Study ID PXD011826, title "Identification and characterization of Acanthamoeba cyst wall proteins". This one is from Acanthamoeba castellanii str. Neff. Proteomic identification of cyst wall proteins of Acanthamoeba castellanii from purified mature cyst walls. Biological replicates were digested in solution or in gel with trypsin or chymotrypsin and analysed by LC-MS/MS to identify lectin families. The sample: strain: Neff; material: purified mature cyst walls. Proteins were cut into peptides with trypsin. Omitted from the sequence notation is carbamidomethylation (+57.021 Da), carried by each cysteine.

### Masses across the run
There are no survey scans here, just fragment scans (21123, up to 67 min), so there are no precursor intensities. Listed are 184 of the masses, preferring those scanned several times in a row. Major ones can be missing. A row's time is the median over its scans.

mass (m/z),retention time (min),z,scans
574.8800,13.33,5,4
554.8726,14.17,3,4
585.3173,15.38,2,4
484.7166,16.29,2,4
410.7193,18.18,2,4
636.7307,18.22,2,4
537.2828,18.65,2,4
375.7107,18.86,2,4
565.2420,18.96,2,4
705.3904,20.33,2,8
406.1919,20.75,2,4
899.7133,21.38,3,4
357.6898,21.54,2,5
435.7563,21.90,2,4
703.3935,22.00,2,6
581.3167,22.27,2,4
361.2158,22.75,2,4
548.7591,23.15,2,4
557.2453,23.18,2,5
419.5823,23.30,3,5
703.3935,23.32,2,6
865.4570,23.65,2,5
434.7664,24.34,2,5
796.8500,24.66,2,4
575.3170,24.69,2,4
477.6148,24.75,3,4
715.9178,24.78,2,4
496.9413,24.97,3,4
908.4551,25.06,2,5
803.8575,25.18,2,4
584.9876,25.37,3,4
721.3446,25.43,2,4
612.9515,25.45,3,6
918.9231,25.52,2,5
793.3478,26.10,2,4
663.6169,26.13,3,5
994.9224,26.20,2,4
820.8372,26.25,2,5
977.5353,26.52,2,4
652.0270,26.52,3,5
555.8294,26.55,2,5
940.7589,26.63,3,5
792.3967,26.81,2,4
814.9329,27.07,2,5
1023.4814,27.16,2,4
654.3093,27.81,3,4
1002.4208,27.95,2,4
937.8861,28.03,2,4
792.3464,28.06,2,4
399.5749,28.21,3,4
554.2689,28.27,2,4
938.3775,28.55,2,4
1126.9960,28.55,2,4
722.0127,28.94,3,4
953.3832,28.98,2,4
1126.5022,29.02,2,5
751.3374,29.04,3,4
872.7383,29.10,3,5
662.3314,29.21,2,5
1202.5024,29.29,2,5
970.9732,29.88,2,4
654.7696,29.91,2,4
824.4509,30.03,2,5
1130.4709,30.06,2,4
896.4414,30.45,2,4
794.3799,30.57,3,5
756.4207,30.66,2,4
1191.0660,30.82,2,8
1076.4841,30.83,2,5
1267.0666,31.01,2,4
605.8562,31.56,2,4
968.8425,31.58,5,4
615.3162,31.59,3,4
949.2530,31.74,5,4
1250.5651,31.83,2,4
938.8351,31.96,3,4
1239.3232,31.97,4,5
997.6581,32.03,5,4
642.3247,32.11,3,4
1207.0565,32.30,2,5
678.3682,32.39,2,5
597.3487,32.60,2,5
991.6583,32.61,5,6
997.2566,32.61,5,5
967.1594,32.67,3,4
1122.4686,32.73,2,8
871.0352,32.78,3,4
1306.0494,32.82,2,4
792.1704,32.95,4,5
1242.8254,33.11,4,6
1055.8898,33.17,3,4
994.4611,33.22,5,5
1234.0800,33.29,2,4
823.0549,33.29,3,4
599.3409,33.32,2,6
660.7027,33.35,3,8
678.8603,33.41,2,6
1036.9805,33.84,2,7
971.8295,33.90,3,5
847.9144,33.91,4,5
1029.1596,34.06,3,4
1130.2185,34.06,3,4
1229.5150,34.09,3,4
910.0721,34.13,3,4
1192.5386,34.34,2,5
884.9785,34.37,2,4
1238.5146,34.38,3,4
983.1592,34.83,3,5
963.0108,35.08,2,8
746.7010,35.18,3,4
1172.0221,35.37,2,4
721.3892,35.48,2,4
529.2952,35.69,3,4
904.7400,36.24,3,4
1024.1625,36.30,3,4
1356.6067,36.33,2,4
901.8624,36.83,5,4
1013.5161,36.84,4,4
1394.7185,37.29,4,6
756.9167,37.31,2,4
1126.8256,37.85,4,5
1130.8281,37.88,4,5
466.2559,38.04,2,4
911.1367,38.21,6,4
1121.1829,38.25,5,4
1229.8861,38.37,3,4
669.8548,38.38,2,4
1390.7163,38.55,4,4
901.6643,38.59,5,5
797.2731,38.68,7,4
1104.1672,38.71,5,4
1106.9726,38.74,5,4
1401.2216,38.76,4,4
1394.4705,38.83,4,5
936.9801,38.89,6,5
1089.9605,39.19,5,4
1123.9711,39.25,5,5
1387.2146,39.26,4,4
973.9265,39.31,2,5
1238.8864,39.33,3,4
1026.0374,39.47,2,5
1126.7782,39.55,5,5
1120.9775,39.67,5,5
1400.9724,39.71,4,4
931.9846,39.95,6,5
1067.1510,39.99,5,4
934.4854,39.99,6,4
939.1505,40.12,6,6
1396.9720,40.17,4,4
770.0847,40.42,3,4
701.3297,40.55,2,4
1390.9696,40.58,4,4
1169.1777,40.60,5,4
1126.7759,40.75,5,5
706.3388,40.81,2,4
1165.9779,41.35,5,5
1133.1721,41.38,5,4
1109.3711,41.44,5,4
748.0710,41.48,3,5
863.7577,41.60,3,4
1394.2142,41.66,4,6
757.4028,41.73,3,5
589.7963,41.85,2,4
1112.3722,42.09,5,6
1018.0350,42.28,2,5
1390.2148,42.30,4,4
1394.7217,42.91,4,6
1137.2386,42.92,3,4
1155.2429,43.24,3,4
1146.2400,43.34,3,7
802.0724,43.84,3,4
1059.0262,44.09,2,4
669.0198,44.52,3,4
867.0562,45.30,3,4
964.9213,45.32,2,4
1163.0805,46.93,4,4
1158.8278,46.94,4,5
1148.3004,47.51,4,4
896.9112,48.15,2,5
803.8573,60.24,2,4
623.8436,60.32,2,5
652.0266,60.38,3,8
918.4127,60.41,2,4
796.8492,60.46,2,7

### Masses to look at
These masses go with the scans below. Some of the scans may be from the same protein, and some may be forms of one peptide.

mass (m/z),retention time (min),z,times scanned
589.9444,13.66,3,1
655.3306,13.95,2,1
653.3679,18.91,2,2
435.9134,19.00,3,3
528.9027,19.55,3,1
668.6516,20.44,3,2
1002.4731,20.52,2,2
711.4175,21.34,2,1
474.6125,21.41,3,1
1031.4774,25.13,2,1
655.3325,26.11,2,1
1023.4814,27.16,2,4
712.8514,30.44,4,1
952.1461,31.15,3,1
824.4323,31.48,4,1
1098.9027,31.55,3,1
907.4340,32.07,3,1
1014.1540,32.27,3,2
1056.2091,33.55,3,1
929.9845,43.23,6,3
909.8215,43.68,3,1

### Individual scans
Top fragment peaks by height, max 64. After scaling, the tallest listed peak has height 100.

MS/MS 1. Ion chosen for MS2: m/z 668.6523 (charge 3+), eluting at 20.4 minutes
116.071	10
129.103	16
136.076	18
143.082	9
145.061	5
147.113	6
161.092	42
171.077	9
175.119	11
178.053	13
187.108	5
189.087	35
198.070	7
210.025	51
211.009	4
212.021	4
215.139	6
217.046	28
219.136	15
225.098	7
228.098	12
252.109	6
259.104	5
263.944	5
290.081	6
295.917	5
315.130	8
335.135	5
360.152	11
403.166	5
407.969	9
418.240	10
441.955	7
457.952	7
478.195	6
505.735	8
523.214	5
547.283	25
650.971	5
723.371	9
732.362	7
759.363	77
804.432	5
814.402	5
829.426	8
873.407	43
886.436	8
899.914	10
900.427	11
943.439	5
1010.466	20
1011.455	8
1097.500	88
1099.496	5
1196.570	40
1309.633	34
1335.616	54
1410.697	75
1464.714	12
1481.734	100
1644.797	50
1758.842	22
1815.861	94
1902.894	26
Match: TSGNYATLVSHNPDEGVSR [99%]
Source protein: 60S ribosomal protein L2 (ACA1_265570, L8H292)
Assignments: 175.119 y1, 418.240 y4, 547.283 y5, 759.363 y7, 873.407 y8, 1010.466 y9, 505.735 y9(2+), 1097.500 y10, 1196.570 y11, 1410.697 y13, 1481.734 y14, 1644.797 y15, 1758.842 y16, 1815.861 y17, 1902.894 y18, 189.087 b2, 360.152 b4, 523.214 b5, 1464.714 y14-17, 732.362 y14-18(2+), 899.914 y17-17(2+), 943.439 y18-17(2+), 171.077 b2-18, 228.098 b3-18, 161.092 a2, 145.061 int SG, 187.108 int VS, 215.139 int TL, 225.098 int SH, 252.109 int HN, 259.104 int SGN, 335.135 int GNY, 136.076 imm Y

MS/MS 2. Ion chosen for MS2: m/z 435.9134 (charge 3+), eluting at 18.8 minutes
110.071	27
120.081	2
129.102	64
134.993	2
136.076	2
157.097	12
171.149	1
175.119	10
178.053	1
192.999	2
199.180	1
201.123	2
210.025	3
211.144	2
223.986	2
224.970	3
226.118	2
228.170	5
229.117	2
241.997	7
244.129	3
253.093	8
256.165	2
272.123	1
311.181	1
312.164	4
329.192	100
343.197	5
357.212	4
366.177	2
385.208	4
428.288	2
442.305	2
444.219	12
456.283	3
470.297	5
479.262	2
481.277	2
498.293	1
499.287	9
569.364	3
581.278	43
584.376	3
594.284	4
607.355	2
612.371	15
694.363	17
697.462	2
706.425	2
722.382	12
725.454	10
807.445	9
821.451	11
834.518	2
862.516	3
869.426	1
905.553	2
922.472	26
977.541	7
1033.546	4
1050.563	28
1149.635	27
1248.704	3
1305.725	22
Match: GVVKDIIHDPGR [99%]
Source protein: 60S ribosomal protein L2 (ACA1_265570, L8H292)
Assignments: 175.119 y1, 329.192 y3, 444.219 y4, 581.278 y5, 694.363 y6, 807.445 y7, 922.472 y8, 1050.563 y9, 1149.635 y10, 1248.704 y11, 157.097 b2, 256.165 b3, 499.287 b5, 612.371 b6, 725.454 b7, 862.516 b8, 977.541 b9, 311.181 y3-18, 312.164 y3-17, 1033.546 y9-17, 481.277 b5-18, 129.102 a2, 228.170 a3, 584.376 a6, 697.462 a7, 834.518 a8, 1305.725 precursor, 201.123 int DI-28, 229.117 int DI, 244.129 int KD, 253.093 int HD, 343.197 int VKD, 357.212 int KDI, 366.177 int IHD, 456.283 int VKDI, 470.297 int KDII, 479.262 int DIIH, 110.071 imm H

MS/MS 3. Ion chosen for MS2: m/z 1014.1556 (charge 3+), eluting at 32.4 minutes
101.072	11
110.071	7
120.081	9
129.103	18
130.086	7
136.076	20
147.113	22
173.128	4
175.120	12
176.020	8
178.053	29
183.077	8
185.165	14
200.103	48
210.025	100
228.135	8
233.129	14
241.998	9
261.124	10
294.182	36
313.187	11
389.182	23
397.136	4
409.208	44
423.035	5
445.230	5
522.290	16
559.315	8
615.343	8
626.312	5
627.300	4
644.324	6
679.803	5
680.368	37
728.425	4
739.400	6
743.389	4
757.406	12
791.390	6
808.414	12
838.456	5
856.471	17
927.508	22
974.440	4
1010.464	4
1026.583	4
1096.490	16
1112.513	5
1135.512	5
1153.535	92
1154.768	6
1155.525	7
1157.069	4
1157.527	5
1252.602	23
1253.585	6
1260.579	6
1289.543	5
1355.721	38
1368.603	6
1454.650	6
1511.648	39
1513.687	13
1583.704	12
Match: AQITTQ(+0.98)LVAVEDSTAGSDVGCQQGTIDFK [95%]
Source protein: Right handed beta helix domain-containing protein (ACA1_153260, L8HFV3)
Assignments: 147.113 y1, 294.182 y2, 409.208 y3, 522.290 y4, 680.368 y6, 808.414 y7, 1096.490 y9, 1153.535 y10, 1252.602 y11, 1454.650 y13, 200.103 b2, 313.187 b3, 644.324 b6, 757.406 b7, 856.471 b8, 927.508 b9, 1026.583 b10, 129.103 y1-18, 130.086 y1-17, 791.390 y7-17, 1135.512 y10-18, 183.077 b2-17, 626.312 b6-18, 627.300 b6-17, 739.400 b7-18, 838.456 b8-18, 445.230 int ITTQ(+0.98), 101.072 imm Q, 120.081 imm F

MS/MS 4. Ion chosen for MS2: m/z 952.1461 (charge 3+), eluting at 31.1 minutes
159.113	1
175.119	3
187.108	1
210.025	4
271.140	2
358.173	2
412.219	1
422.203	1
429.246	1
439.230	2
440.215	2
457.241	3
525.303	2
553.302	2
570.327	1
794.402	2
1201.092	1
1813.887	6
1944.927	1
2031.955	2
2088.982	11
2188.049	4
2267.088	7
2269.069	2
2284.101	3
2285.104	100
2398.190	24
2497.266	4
Match: SVGNVLPVGSMPEGTIICNVETRPGDR [90%]
Source protein: 60S ribosomal protein L2 (ACA1_265570, L8H292)
Assignments: 175.119 y1, 794.402 y14(2+), 1813.887 y16, 1944.927 y17, 2031.955 y18, 2088.982 y19, 2188.049 y20, 2285.104 y21, 2398.190 y22, 2497.266 y23, 187.108 b2, 358.173 b4, 457.241 b5, 570.327 b6, 2267.088 y21-18, 439.230 b5-18, 440.215 b5-17, 553.302 b6-17, 159.113 a2, 429.246 a5, 271.140 int VGN

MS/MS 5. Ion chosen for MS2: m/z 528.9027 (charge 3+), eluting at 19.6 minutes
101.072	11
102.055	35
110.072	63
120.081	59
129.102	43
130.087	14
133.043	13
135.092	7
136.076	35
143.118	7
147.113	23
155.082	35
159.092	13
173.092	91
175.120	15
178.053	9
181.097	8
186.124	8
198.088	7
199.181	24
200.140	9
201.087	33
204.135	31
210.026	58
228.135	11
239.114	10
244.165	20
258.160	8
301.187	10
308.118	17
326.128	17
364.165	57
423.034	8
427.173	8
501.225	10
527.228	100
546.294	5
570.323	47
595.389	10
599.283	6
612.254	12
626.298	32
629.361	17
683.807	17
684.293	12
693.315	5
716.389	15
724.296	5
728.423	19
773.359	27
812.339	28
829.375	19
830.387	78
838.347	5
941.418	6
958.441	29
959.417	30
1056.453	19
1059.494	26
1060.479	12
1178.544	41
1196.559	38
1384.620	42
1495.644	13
Match: AEGMHTGQFVYCGK [98%]
Source protein: 60S ribosomal protein L2 (ACA1_265570, L8H292)
Assignments: 147.113 y1, 204.135 y2, 364.165 y3, 527.228 y4, 626.298 y5, 773.359 y6, 958.441 y8, 1059.494 y9, 1196.559 y10, 1384.620 y12, 201.087 b2, 812.339 b8, 129.102 y1-18, 130.087 y1-17, 186.124 y2-18, 941.418 y8-17, 1178.544 y10-18, 683.807 y12-18(2+), 684.293 y12-17(2+), 1495.644 y13-18, 173.092 a2, 239.114 int HT, 326.128 int GMH, 427.173 int GMHT, 101.072 imm Q, 102.055 imm E, 110.072 imm H, 120.081 imm F, 133.043 imm C(cam), 136.076 imm Y

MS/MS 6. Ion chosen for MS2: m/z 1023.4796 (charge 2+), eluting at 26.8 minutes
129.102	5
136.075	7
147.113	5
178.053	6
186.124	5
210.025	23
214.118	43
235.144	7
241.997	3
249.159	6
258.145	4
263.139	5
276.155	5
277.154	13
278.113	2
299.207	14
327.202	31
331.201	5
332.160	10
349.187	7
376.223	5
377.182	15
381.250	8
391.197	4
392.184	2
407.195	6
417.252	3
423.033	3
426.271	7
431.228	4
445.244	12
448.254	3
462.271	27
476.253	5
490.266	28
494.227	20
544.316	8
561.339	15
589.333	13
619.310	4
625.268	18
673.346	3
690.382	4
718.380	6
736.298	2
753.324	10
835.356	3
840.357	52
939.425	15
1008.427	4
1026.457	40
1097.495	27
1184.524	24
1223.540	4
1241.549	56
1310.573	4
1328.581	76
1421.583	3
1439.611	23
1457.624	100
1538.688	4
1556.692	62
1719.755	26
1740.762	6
Match: GGVLYVESGSASVSQMSMEK [99%]
Source protein: Right handed beta helix domain-containing protein (ACA1_153260, L8HFV3)
Assignments: 147.113 y1, 276.155 y2, 407.195 y3, 494.227 y4, 625.268 y5, 753.324 y6, 840.357 y7, 939.425 y8, 1026.457 y9, 1097.495 y10, 1184.524 y11, 1241.549 y12, 1328.581 y13, 1457.624 y14, 1556.692 y15, 1719.755 y16, 214.118 b3, 327.202 b4, 490.266 b5, 589.333 b6, 718.380 b7, 129.102 y1-18, 258.145 y2-18, 736.298 y6-17, 1223.540 y12-18, 1310.573 y13-18, 1439.611 y14-18, 1538.688 y15-18, 186.124 a3, 299.207 a4, 462.271 a5, 561.339 a6, 690.382 a7, 235.144 int YV-28, 249.159 int LY-28, 263.139 int YV, 277.154 int LY, 376.223 int VLY, 392.184 int YVE, 136.075 imm Y

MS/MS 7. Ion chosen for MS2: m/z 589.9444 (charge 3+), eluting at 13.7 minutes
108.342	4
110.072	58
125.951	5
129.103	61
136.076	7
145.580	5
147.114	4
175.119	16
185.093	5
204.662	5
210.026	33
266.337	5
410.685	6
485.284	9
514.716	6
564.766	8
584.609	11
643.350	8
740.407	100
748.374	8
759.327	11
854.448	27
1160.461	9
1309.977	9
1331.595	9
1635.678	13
Match: KTDEDTSHNPSAPNVR [90%]
Source protein: RNA helicase (ACA1_125980, L8H9J2)
Assignments: 175.119 y1, 485.284 y4, 643.350 y6, 740.407 y7, 854.448 y8, 514.716 b9(2+), 185.093 int PS, 110.072 imm H

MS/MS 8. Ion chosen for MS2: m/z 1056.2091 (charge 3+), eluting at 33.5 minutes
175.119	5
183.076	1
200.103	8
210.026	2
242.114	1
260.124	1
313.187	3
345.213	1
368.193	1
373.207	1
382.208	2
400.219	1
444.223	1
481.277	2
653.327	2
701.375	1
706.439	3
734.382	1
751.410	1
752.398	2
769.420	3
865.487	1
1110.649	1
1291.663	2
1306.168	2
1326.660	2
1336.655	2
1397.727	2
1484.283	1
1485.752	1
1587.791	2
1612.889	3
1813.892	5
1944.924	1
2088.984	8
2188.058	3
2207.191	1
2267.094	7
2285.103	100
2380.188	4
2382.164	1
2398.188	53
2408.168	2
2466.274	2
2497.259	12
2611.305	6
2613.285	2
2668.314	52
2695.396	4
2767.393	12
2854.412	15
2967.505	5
Relative to scan 4, the neutral mass is about 312.19 Da heavier. The peaks in common include scan 4's y1, y16, y17, y19, y20, y21, y22 and y23. Shifted by that mass: scan 4's b5 to 769.420 (b8 here).
Match: AQLSVGNVLPVGSMPEGTIICNVETRPGDR [99%]
Source protein: 60S ribosomal protein L2 (ACA1_265570, L8H292)
Assignments: 175.119 y1, 444.223 y4, 701.375 y6, 1587.791 y14, 1813.892 y16, 1944.924 y17, 2088.984 y19, 2188.058 y20, 2285.103 y21, 2398.188 y22, 2497.259 y23, 2611.305 y24, 1306.168 y24(2+), 2668.314 y25, 2767.393 y26, 2854.412 y27, 2967.505 y28, 200.103 b2, 313.187 b3, 400.219 b4, 769.420 b8, 2267.094 y21-18, 2380.188 y22-18, 183.076 b2-17, 382.208 b4-18, 481.277 b5-18, 653.327 b7-17, 751.410 b8-18, 752.398 b8-17, 865.487 b9-17
Looks chimeric with: TTGIVLDSGDGVTHTVPIYEGYALPHAILR/3 at m/z 1055.89, with 260.124 b3, 373.207 b4, 706.439 y6, 1110.649 y10, 1612.889 y14, 2207.191 y20, 2466.274 y23

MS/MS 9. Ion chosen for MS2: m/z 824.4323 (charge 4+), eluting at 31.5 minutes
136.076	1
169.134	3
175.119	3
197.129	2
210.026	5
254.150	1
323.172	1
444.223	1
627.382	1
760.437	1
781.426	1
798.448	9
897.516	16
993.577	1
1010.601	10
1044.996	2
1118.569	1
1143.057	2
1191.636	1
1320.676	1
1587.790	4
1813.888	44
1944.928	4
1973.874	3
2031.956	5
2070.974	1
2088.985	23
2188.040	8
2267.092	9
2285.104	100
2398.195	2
Compared with scan 8, this peptide measures about 128.09 Da heavier. Shared peaks include scan 8's y4, y14, y16, y17, y19, y20, y21 and y22. Moved by the same mass: scan 8's b8 to 897.516 (b9 here).
Match: KAQLSVGNVLPVGSMPEGTIICNVETRPGDR [90%]
Source protein: 60S ribosomal protein L2 (ACA1_265570, L8H292)
Assignments: 175.119 y1, 444.223 y4, 1587.790 y14, 1813.888 y16, 1944.928 y17, 2031.956 y18, 2088.985 y19, 1044.996 y19(2+), 2188.040 y20, 2285.104 y21, 1143.057 y21(2+), 2398.195 y22, 627.382 b6, 798.448 b8, 897.516 b9, 1010.601 b10, 2070.974 y19-18, 2267.092 y21-18, 781.426 b8-17, 993.577 b10-17, 169.134 int PV-28, 197.129 int PV, 254.150 int PVG

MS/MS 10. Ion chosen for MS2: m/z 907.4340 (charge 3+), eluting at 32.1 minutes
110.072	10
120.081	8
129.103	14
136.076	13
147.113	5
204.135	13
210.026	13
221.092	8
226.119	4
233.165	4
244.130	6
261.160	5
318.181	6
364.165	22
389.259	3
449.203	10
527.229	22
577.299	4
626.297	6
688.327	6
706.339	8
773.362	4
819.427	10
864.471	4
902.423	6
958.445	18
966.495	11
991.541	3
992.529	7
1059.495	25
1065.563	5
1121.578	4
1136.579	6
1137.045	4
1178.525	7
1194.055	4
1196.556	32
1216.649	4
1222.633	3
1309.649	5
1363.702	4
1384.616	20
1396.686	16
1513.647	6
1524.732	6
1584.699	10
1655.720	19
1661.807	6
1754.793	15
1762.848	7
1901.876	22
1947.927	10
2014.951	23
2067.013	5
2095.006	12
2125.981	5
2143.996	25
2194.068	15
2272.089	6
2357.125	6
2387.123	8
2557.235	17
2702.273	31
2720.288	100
Compared with scan 5, the neutral mass is about 1135.59 Da heavier. The peaks in common include that scan's y3, y4, y5, y6, y8, y9, y10 and y12. Moved by the same mass: that scan's b8 to 1947.927 (b18 here).
Match: YGLDKELFVAAEGMHTGQFVYCGK [99%]
Source protein: 60S ribosomal protein L2 (ACA1_265570, L8H292)
Assignments: 147.113 y1, 204.135 y2, 364.165 y3, 527.229 y4, 626.297 y5, 773.362 y6, 958.445 y8, 1059.495 y9, 1196.556 y10, 1384.616 y12, 1513.647 y13, 1584.699 y14, 1655.720 y15, 1754.793 y16, 1901.876 y17, 2014.951 y18, 2143.996 y19, 2272.089 y20, 2387.123 y21, 1194.055 y21(2+), 2557.235 y23, 221.092 b2, 449.203 b4, 577.299 b5, 706.339 b6, 819.427 b7, 966.495 b8, 1065.563 b9, 1524.732 b14, 1661.807 b15, 1762.848 b16, 1947.927 b18, 2095.006 b19, 2194.068 b20, 2357.125 b21, 129.103 y1-18, 2125.981 y19-18, 688.327 b6-18, 2067.013 a19, 2720.288 precursor, 233.165 int LF-28, 244.130 int DK, 261.160 int LF, 318.181 int FVA, 110.072 imm H, 120.081 imm F, 136.076 imm Y

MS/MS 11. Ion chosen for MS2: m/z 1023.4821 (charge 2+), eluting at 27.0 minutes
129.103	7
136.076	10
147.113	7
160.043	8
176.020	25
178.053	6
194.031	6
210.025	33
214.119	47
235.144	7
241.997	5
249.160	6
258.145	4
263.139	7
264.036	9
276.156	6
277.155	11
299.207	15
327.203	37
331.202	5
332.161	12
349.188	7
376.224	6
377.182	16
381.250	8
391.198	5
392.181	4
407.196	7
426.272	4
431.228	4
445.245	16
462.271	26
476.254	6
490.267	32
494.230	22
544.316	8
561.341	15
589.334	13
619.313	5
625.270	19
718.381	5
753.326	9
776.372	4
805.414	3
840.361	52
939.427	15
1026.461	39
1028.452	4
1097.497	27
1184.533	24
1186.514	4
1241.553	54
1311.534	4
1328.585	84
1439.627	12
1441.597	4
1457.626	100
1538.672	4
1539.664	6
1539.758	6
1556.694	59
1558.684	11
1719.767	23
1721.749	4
The same precursor as scan 6 and at about the same time. Recurring here: scan 6's y9, y10, y11, y12, y13, y14, y15 and y16.
Match: GGVLYVESGSASVSQMSMEK [99%]
Source protein: Right handed beta helix domain-containing protein (ACA1_153260, L8HFV3)
Assignments: 147.113 y1, 276.156 y2, 407.196 y3, 494.230 y4, 625.270 y5, 753.326 y6, 840.361 y7, 939.427 y8, 1026.461 y9, 1097.497 y10, 1184.533 y11, 1241.553 y12, 1328.585 y13, 1457.626 y14, 1556.694 y15, 1719.767 y16, 214.119 b3, 327.203 b4, 490.267 b5, 589.334 b6, 718.381 b7, 805.414 b8, 129.103 y1-18, 258.145 y2-18, 1439.627 y14-18, 1538.672 y15-18, 1539.664 y15-17, 299.207 a4, 462.271 a5, 561.341 a6, 235.144 int YV-28, 249.160 int LY-28, 263.139 int YV, 277.155 int LY, 376.224 int VLY, 392.181 int YVE, 136.076 imm Y

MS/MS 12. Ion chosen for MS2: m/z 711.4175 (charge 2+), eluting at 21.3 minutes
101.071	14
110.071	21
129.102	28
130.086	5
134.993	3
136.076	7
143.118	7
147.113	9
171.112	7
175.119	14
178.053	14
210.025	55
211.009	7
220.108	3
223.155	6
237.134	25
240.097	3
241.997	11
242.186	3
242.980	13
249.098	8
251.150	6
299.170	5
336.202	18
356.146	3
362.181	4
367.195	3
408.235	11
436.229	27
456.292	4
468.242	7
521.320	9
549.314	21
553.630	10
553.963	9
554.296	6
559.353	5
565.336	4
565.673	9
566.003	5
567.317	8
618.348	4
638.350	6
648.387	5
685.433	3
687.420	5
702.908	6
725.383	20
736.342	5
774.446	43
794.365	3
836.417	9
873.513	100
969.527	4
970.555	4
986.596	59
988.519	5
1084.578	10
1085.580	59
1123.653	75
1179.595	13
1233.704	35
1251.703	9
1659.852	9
Match: AVQHIVSQSALIR [99%]
Source protein: CBS domain containing protein (ACA1_015330, L8GGC6)
Assignments: 175.119 y1, 559.353 y5, 687.420 y6, 774.446 y7, 873.513 y8, 986.596 y9, 1123.653 y10, 1251.703 y11, 171.112 b2, 299.170 b3, 436.229 b4, 549.314 b5, 648.387 b6, 1233.704 y11-18, 143.118 a2, 408.235 a4, 521.320 a5, 702.908 precursor-17(2+), 223.155 int HI-28, 251.150 int HI, 101.071 imm Q, 110.071 imm H

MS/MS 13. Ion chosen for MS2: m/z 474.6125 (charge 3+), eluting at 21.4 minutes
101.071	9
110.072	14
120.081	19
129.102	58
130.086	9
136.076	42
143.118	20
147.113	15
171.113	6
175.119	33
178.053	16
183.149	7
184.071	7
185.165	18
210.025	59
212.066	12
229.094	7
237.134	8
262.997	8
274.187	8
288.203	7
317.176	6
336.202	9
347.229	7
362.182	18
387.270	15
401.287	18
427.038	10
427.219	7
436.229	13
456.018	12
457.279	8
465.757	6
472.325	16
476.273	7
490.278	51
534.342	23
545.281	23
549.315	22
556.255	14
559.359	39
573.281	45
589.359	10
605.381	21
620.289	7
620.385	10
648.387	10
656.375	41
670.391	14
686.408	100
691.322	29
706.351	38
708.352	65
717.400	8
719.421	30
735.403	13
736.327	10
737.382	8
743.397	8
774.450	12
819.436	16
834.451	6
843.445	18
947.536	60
The same neutral mass as scan 12, in a different charge state and at about the same time. Shared peaks include scan 12's b2, b4, b5, b6, y1, y5 and y7.
Match: AVQHIVSQSALIR [99%]
Source protein: CBS domain containing protein (ACA1_015330, L8GGC6)
Assignments: 175.119 y1, 288.203 y2, 401.287 y3, 472.325 y4, 559.359 y5, 774.450 y7, 171.113 b2, 436.229 b4, 549.315 b5, 648.387 b6, 670.391 y6-17, 717.400 b7-18, 143.118 a2, 620.385 a6, 101.071 imm Q, 110.072 imm H

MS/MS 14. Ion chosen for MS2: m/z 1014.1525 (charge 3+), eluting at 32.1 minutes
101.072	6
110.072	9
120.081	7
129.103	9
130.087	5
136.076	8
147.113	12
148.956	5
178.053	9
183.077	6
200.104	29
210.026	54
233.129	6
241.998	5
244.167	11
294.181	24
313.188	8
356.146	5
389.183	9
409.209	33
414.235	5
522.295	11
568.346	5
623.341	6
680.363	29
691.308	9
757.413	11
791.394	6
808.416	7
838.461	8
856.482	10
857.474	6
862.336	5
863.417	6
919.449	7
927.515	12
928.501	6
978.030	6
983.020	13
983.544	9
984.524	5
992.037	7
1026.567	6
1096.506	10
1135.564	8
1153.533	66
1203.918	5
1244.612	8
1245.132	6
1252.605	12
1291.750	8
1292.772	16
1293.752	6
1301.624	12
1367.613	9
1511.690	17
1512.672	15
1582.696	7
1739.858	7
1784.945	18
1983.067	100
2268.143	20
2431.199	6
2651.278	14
The same precursor as scan 3 and at about the same time. Recurring here: scan 3's y2, y3, y4, y6, y7, y9, y10 and y11.
Match: AQITTQ(+0.98)LVAVEDSTAGSDVGCQQGTIDFK [95%]
Source protein: Right handed beta helix domain-containing protein (ACA1_153260, L8HFV3)
Assignments: 147.113 y1, 294.181 y2, 409.209 y3, 522.295 y4, 623.341 y5, 680.363 y6, 808.416 y7, 1096.506 y9, 1153.533 y10, 1252.605 y11, 1367.613 y12, 1511.690 y14, 200.104 b2, 313.188 b3, 414.235 b4, 757.413 b7, 856.482 b8, 927.515 b9, 129.103 y1-18, 130.087 y1-17, 791.394 y7-17, 919.449 y8-17, 183.077 b2-17, 838.461 b8-18, 101.072 imm Q, 120.081 imm F

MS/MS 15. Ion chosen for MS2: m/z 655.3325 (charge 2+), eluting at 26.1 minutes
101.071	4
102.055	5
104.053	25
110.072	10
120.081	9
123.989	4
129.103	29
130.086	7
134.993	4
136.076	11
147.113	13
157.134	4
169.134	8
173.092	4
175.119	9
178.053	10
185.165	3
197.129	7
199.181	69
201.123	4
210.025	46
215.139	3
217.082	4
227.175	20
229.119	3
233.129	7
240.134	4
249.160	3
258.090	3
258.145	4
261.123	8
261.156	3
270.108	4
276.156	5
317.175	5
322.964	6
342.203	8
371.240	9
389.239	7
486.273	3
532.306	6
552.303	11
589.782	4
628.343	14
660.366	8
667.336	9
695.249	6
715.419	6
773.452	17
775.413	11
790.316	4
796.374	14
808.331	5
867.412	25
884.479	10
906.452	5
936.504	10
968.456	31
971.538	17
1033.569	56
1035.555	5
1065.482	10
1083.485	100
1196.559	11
Match: LLDTAEDYLEK [99%]
Source protein: CBS domain containing protein (ACA1_015330, L8GGC6)
Assignments: 147.113 y1, 276.156 y2, 389.239 y3, 552.303 y4, 667.336 y5, 796.374 y6, 867.412 y7, 968.456 y8, 1083.485 y9, 1196.559 y10, 227.175 b2, 342.203 b3, 129.103 y1-18, 130.086 y1-17, 258.145 y2-18, 1065.482 y9-18, 589.782 y10-18(2+), 199.181 a2, 173.092 int TA, 201.123 int LD-28, 217.082 int DT, 229.119 int LD, 102.055 imm E, 136.076 imm Y

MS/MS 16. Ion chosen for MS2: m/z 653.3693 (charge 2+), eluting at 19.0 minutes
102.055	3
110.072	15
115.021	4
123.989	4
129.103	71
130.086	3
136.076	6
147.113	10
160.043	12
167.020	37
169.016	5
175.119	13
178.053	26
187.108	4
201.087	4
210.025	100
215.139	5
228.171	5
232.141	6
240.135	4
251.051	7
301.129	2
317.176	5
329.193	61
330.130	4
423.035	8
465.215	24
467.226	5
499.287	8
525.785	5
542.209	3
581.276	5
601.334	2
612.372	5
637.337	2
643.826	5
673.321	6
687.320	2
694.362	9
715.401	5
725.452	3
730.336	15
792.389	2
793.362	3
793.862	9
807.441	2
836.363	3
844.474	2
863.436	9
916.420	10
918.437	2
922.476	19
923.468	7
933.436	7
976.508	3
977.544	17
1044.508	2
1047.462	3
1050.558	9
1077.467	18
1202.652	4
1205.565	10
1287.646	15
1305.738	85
The same neutral mass as scan 2, in a different charge state and at about the same time. Shared peaks include that scan's b9, y1, y3, y5, y6, y7, y8 and y9.
Match: GVVKDIIHDPGR [99%]
Source protein: 60S ribosomal protein L2 (ACA1_265570, L8H292)
Assignments: 175.119 y1, 232.141 y2, 329.193 y3, 581.276 y5, 694.362 y6, 807.441 y7, 922.476 y8, 1050.558 y9, 525.785 y9(2+), 499.287 b5, 612.372 b6, 725.452 b7, 977.544 b9, 129.103 a2, 228.171 a3, 110.072 imm H

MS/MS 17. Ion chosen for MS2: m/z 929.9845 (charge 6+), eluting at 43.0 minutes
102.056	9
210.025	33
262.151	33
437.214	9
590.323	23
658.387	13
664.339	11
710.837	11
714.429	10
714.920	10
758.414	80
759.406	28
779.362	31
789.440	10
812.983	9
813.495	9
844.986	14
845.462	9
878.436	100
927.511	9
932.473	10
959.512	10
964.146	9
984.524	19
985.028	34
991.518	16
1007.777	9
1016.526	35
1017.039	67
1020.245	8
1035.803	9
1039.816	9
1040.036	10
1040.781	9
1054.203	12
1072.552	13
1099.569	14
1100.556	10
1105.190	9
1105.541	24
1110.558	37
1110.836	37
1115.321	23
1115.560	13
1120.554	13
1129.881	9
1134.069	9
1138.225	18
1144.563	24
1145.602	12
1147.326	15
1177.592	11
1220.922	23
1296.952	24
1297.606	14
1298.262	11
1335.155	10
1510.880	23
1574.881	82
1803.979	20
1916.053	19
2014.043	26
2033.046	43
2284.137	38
Match: none found

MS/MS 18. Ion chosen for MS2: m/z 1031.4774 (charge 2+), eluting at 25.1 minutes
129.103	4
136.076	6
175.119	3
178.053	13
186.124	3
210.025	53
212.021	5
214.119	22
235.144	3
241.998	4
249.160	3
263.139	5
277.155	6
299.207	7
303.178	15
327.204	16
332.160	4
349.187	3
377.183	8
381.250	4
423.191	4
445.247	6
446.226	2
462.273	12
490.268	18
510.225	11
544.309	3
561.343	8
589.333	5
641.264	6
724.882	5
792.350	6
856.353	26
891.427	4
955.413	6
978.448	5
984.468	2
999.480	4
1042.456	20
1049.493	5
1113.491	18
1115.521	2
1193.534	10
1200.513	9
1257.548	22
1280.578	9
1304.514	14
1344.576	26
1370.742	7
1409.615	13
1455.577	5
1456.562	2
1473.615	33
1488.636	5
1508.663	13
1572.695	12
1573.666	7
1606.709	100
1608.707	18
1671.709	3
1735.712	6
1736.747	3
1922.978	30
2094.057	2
Relative to scan 11, the neutral mass is about 15.99 Da heavier. The peaks in common include scan 11's b3, b4, b5 and b6. Shifted by that mass: that scan's y3 to 423.191, y4 to 510.225, y5 to 641.264, y7 to 856.353, y8 to 955.413.
Match: GGVLYVESGSASVSQMSM(+15.99)EK [99%]
Source protein: Right handed beta helix domain-containing protein (ACA1_153260, L8HFV3)
Assignments: 423.191 y3, 510.225 y4, 641.264 y5, 856.353 y7, 955.413 y8, 1042.456 y9, 1113.491 y10, 1200.513 y11, 1257.548 y12, 1344.576 y13, 1473.615 y14, 1572.695 y15, 214.119 b3, 327.204 b4, 490.268 b5, 589.333 b6, 129.103 y1-18, 446.226 y4-64, 891.427 y8-64, 1049.493 y10-64, 1280.578 y13-64, 1409.615 y14-64, 186.124 a3, 299.207 a4, 462.273 a5, 561.343 a6, 999.480 precursor-64(2+), 136.076 imm Y

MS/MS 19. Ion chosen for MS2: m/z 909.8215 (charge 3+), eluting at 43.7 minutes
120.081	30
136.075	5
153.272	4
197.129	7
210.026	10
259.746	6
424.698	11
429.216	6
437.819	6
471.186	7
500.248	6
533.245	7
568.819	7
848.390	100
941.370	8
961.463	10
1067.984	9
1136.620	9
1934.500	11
Match: SLGPMVPELVILPVYSALPSEMQTR [60%]
Source protein: RNA helicase (ACA1_125980, L8H9J2), if the peptide is right
Assignments: 848.390 y7, 424.698 y7(2+), 961.463 y8, 1136.620 b11, 197.129 int VP, 136.075 imm Y

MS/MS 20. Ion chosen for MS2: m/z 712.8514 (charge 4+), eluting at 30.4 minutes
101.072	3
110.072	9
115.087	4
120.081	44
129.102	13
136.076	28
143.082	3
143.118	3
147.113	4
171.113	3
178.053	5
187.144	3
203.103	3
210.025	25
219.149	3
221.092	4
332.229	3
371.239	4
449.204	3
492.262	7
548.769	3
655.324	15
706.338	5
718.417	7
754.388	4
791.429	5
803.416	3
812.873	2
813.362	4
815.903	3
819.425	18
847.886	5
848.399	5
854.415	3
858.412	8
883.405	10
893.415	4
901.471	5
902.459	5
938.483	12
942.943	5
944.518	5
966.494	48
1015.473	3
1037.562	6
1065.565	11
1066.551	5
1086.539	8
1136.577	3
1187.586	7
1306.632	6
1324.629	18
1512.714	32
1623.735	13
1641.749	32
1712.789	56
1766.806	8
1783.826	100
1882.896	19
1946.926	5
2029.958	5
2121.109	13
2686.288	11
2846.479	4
Compared with scan 10, the neutral mass is about 128.10 Da heavier. Shared peaks include that scan's b2, b4, b6, b7, b8, b9 and y1. Shifted by that mass: that scan's y2 to 332.229 (y3 here), y3 to 492.262 (y4 here), y4 to 655.324 (y5 here), y5 to 754.388 (y6 here), y6 to 901.471 (y7 here).
Match: YGLDKELFVAAEGMHTGQFVYCGKK [99%]
Source protein: 60S ribosomal protein L2 (ACA1_265570, L8H292)
Assignments: 147.113 y1, 332.229 y3, 492.262 y4, 655.324 y5, 754.388 y6, 901.471 y7, 1086.539 y9, 1187.586 y10, 1512.714 y13, 1641.749 y14, 1712.789 y15, 1783.826 y16, 1882.896 y17, 2029.958 y18, 221.092 b2, 449.204 b4, 706.338 b6, 819.425 b7, 966.494 b8, 1065.565 b9, 129.102 y1-18, 1306.632 y11-18, 1623.735 y14-18, 812.873 y14-17(2+), 847.886 y15-18(2+), 1766.806 y16-17, 883.405 y16-18(2+), 791.429 a7, 1037.562 a9, 115.087 int AA-28, 143.082 int AA, 143.118 int GL-28, 171.113 int GL, 101.072 imm Q, 110.072 imm H, 120.081 imm F, 136.076 imm Y

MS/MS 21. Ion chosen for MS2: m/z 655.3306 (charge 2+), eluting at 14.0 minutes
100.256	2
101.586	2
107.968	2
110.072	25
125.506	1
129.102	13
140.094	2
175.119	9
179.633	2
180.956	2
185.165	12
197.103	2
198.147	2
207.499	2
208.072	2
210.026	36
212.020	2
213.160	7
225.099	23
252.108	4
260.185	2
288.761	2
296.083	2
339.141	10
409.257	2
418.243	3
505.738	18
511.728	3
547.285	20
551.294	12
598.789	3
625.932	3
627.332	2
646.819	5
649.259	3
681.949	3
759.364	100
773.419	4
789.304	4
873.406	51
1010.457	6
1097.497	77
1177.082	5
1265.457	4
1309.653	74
Relative to scan 1, this peptide measures about 694.29 Da lighter. Recurring here: scan 1's y1, y4, y5, y7, y8, y9, y9(2+) and y10.
Match: LVSHNPDEGVSR [99%]
Source protein: 60S ribosomal protein L2 (ACA1_265570, L8H292)
Assignments: 175.119 y1, 418.243 y4, 547.285 y5, 759.364 y7, 873.406 y8, 1010.457 y9, 505.738 y9(2+), 1097.497 y10, 598.789 y11(2+), 213.160 b2, 551.294 b5, 185.165 a2, 646.819 precursor-17(2+), 1309.653 precursor, 197.103 int SH-28, 225.099 int SH, 252.108 int HN, 339.141 int SHN, 110.072 imm H

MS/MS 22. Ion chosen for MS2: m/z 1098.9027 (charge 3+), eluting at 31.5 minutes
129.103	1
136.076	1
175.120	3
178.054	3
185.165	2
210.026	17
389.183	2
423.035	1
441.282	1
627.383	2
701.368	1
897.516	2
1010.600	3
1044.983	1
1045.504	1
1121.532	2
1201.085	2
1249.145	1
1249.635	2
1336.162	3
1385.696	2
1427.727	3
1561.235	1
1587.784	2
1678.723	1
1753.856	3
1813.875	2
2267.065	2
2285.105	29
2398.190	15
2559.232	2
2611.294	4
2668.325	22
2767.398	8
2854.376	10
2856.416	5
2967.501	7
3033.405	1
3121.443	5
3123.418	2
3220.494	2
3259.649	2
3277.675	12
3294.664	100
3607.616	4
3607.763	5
The same neutral mass as scan 9, in a different charge state and at about the same time. Recurring here: scan 9's b9, b10, y1, y14, y16, y19(2+), y21 and y22.
Match: KAQLSVGNVLPVGSMPEGTIICNVETRPGDR [90%]
Source protein: 60S ribosomal protein L2 (ACA1_265570, L8H292)
Assignments: 175.120 y1, 701.368 y6, 1587.784 y14, 1813.875 y16, 1044.983 y19(2+), 2285.105 y21, 2398.190 y22, 1249.145 y23(2+), 2611.294 y24, 2668.325 y25, 2767.398 y26, 1427.727 y27(2+), 2967.501 y28, 441.282 b4, 627.383 b6, 897.516 b9, 1010.600 b10, 2267.065 y21-18

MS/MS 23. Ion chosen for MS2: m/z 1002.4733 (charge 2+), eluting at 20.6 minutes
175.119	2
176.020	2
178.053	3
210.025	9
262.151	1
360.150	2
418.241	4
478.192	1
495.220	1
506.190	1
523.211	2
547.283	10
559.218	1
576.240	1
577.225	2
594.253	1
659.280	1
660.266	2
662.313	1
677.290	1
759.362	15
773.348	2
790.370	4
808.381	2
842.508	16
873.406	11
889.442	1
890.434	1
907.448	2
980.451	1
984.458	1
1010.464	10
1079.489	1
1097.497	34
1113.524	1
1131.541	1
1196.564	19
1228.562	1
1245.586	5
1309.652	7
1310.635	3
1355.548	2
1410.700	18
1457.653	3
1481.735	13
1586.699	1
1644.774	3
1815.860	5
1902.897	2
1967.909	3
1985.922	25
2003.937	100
Same neutral mass as scan 1, at another charge and at about the same time. Recurring here: that scan's y8, y9, y10, y11, y13, y14, y17 and y18.
Match: TSGNYATLVSHNPDEGVSR [99%]
Source protein: 60S ribosomal protein L2 (ACA1_265570, L8H292)
Assignments: 175.119 y1, 262.151 y2, 418.241 y4, 547.283 y5, 662.313 y6, 759.362 y7, 873.406 y8, 1010.464 y9, 1097.497 y10, 1196.564 y11, 1309.652 y12, 1410.700 y13, 1481.735 y14, 1815.860 y17, 1902.897 y18, 360.150 b4, 523.211 b5, 594.253 b6, 808.381 b8, 907.448 b9, 1131.541 b11, 1245.586 b12, 1457.653 b14, 1586.699 b15, 1079.489 y10-18, 506.190 b5-17, 576.240 b6-18, 577.225 b6-17, 677.290 b7-18, 790.370 b8-18, 889.442 b9-18, 890.434 b9-17, 1113.524 b11-18, 1228.562 b12-17, 495.220 a5, 2003.937 precursor

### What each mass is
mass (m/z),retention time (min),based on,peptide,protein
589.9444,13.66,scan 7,KTDEDTSHNPSAPNVR,RNA helicase (L8H9J2)
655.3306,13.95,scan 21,LVSHNPDEGVSR,60S ribosomal protein L2 (L8H292)
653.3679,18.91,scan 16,GVVKDIIHDPGR,60S ribosomal protein L2 (L8H292)
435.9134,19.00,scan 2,GVVKDIIHDPGR,60S ribosomal protein L2 (L8H292)
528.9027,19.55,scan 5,AEGMHTGQFVYCGK,60S ribosomal protein L2 (L8H292)
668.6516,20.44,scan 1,TSGNYATLVSHNPDEGVSR,60S ribosomal protein L2 (L8H292)
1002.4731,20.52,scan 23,TSGNYATLVSHNPDEGVSR,60S ribosomal protein L2 (L8H292)
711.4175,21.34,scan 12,AVQHIVSQSALIR,CBS domain containing protein (L8GGC6)
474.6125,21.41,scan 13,AVQHIVSQSALIR,CBS domain containing protein (L8GGC6)
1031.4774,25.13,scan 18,GGVLYVESGSASVSQMSM(+15.99)EK,Right handed beta helix domain-containing protein (L8HFV3)
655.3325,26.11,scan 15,LLDTAEDYLEK,CBS domain containing protein (L8GGC6)
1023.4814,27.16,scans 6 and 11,GGVLYVESGSASVSQMSMEK,Right handed beta helix domain-containing protein (L8HFV3)
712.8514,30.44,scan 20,YGLDKELFVAAEGMHTGQFVYCGKK,60S ribosomal protein L2 (L8H292)
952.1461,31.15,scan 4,SVGNVLPVGSMPEGTIICNVETRPGDR,60S ribosomal protein L2 (L8H292)
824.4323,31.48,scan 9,KAQLSVGNVLPVGSMPEGTIICNVETRPGDR,60S ribosomal protein L2 (L8H292)
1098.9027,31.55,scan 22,KAQLSVGNVLPVGSMPEGTIICNVETRPGDR,60S ribosomal protein L2 (L8H292)
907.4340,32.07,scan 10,YGLDKELFVAAEGMHTGQFVYCGK,60S ribosomal protein L2 (L8H292)
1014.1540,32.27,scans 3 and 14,AQITTQ(+0.98)LVAVEDSTAGSDVGCQQGTIDFK,Right handed beta helix domain-containing protein (L8HFV3)
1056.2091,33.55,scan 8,AQLSVGNVLPVGSMPEGTIICNVETRPGDR,60S ribosomal protein L2 (L8H292)
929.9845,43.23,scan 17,unknown,-
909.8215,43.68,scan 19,SLGPMVPELVILPVYSALPSEMQTR (uncertain),"RNA helicase (L8H9J2), if the peptide is right"

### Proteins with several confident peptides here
- Scans 1, 2, 4, 5, 8, 9, 10, 16, 20, 21, 22 and 23: 9 peptides of 60S ribosomal protein L2 (ACA1_265570, L8H292). These scans cover residues 43-54, 69-123 and 129-147 of its 257 residues.
- Scans 3, 6, 11, 14 and 18: 2 peptides of Right handed beta helix domain-containing protein (ACA1_153260, L8HFV3). These scans cover residues 161-180 and 195-223 of its 245 residues.
- Scans 12, 13 and 15: 2 peptides of CBS domain containing protein (ACA1_015330, L8GGC6). These scans cover residues 145-157 and 238-248 of its 307 residues.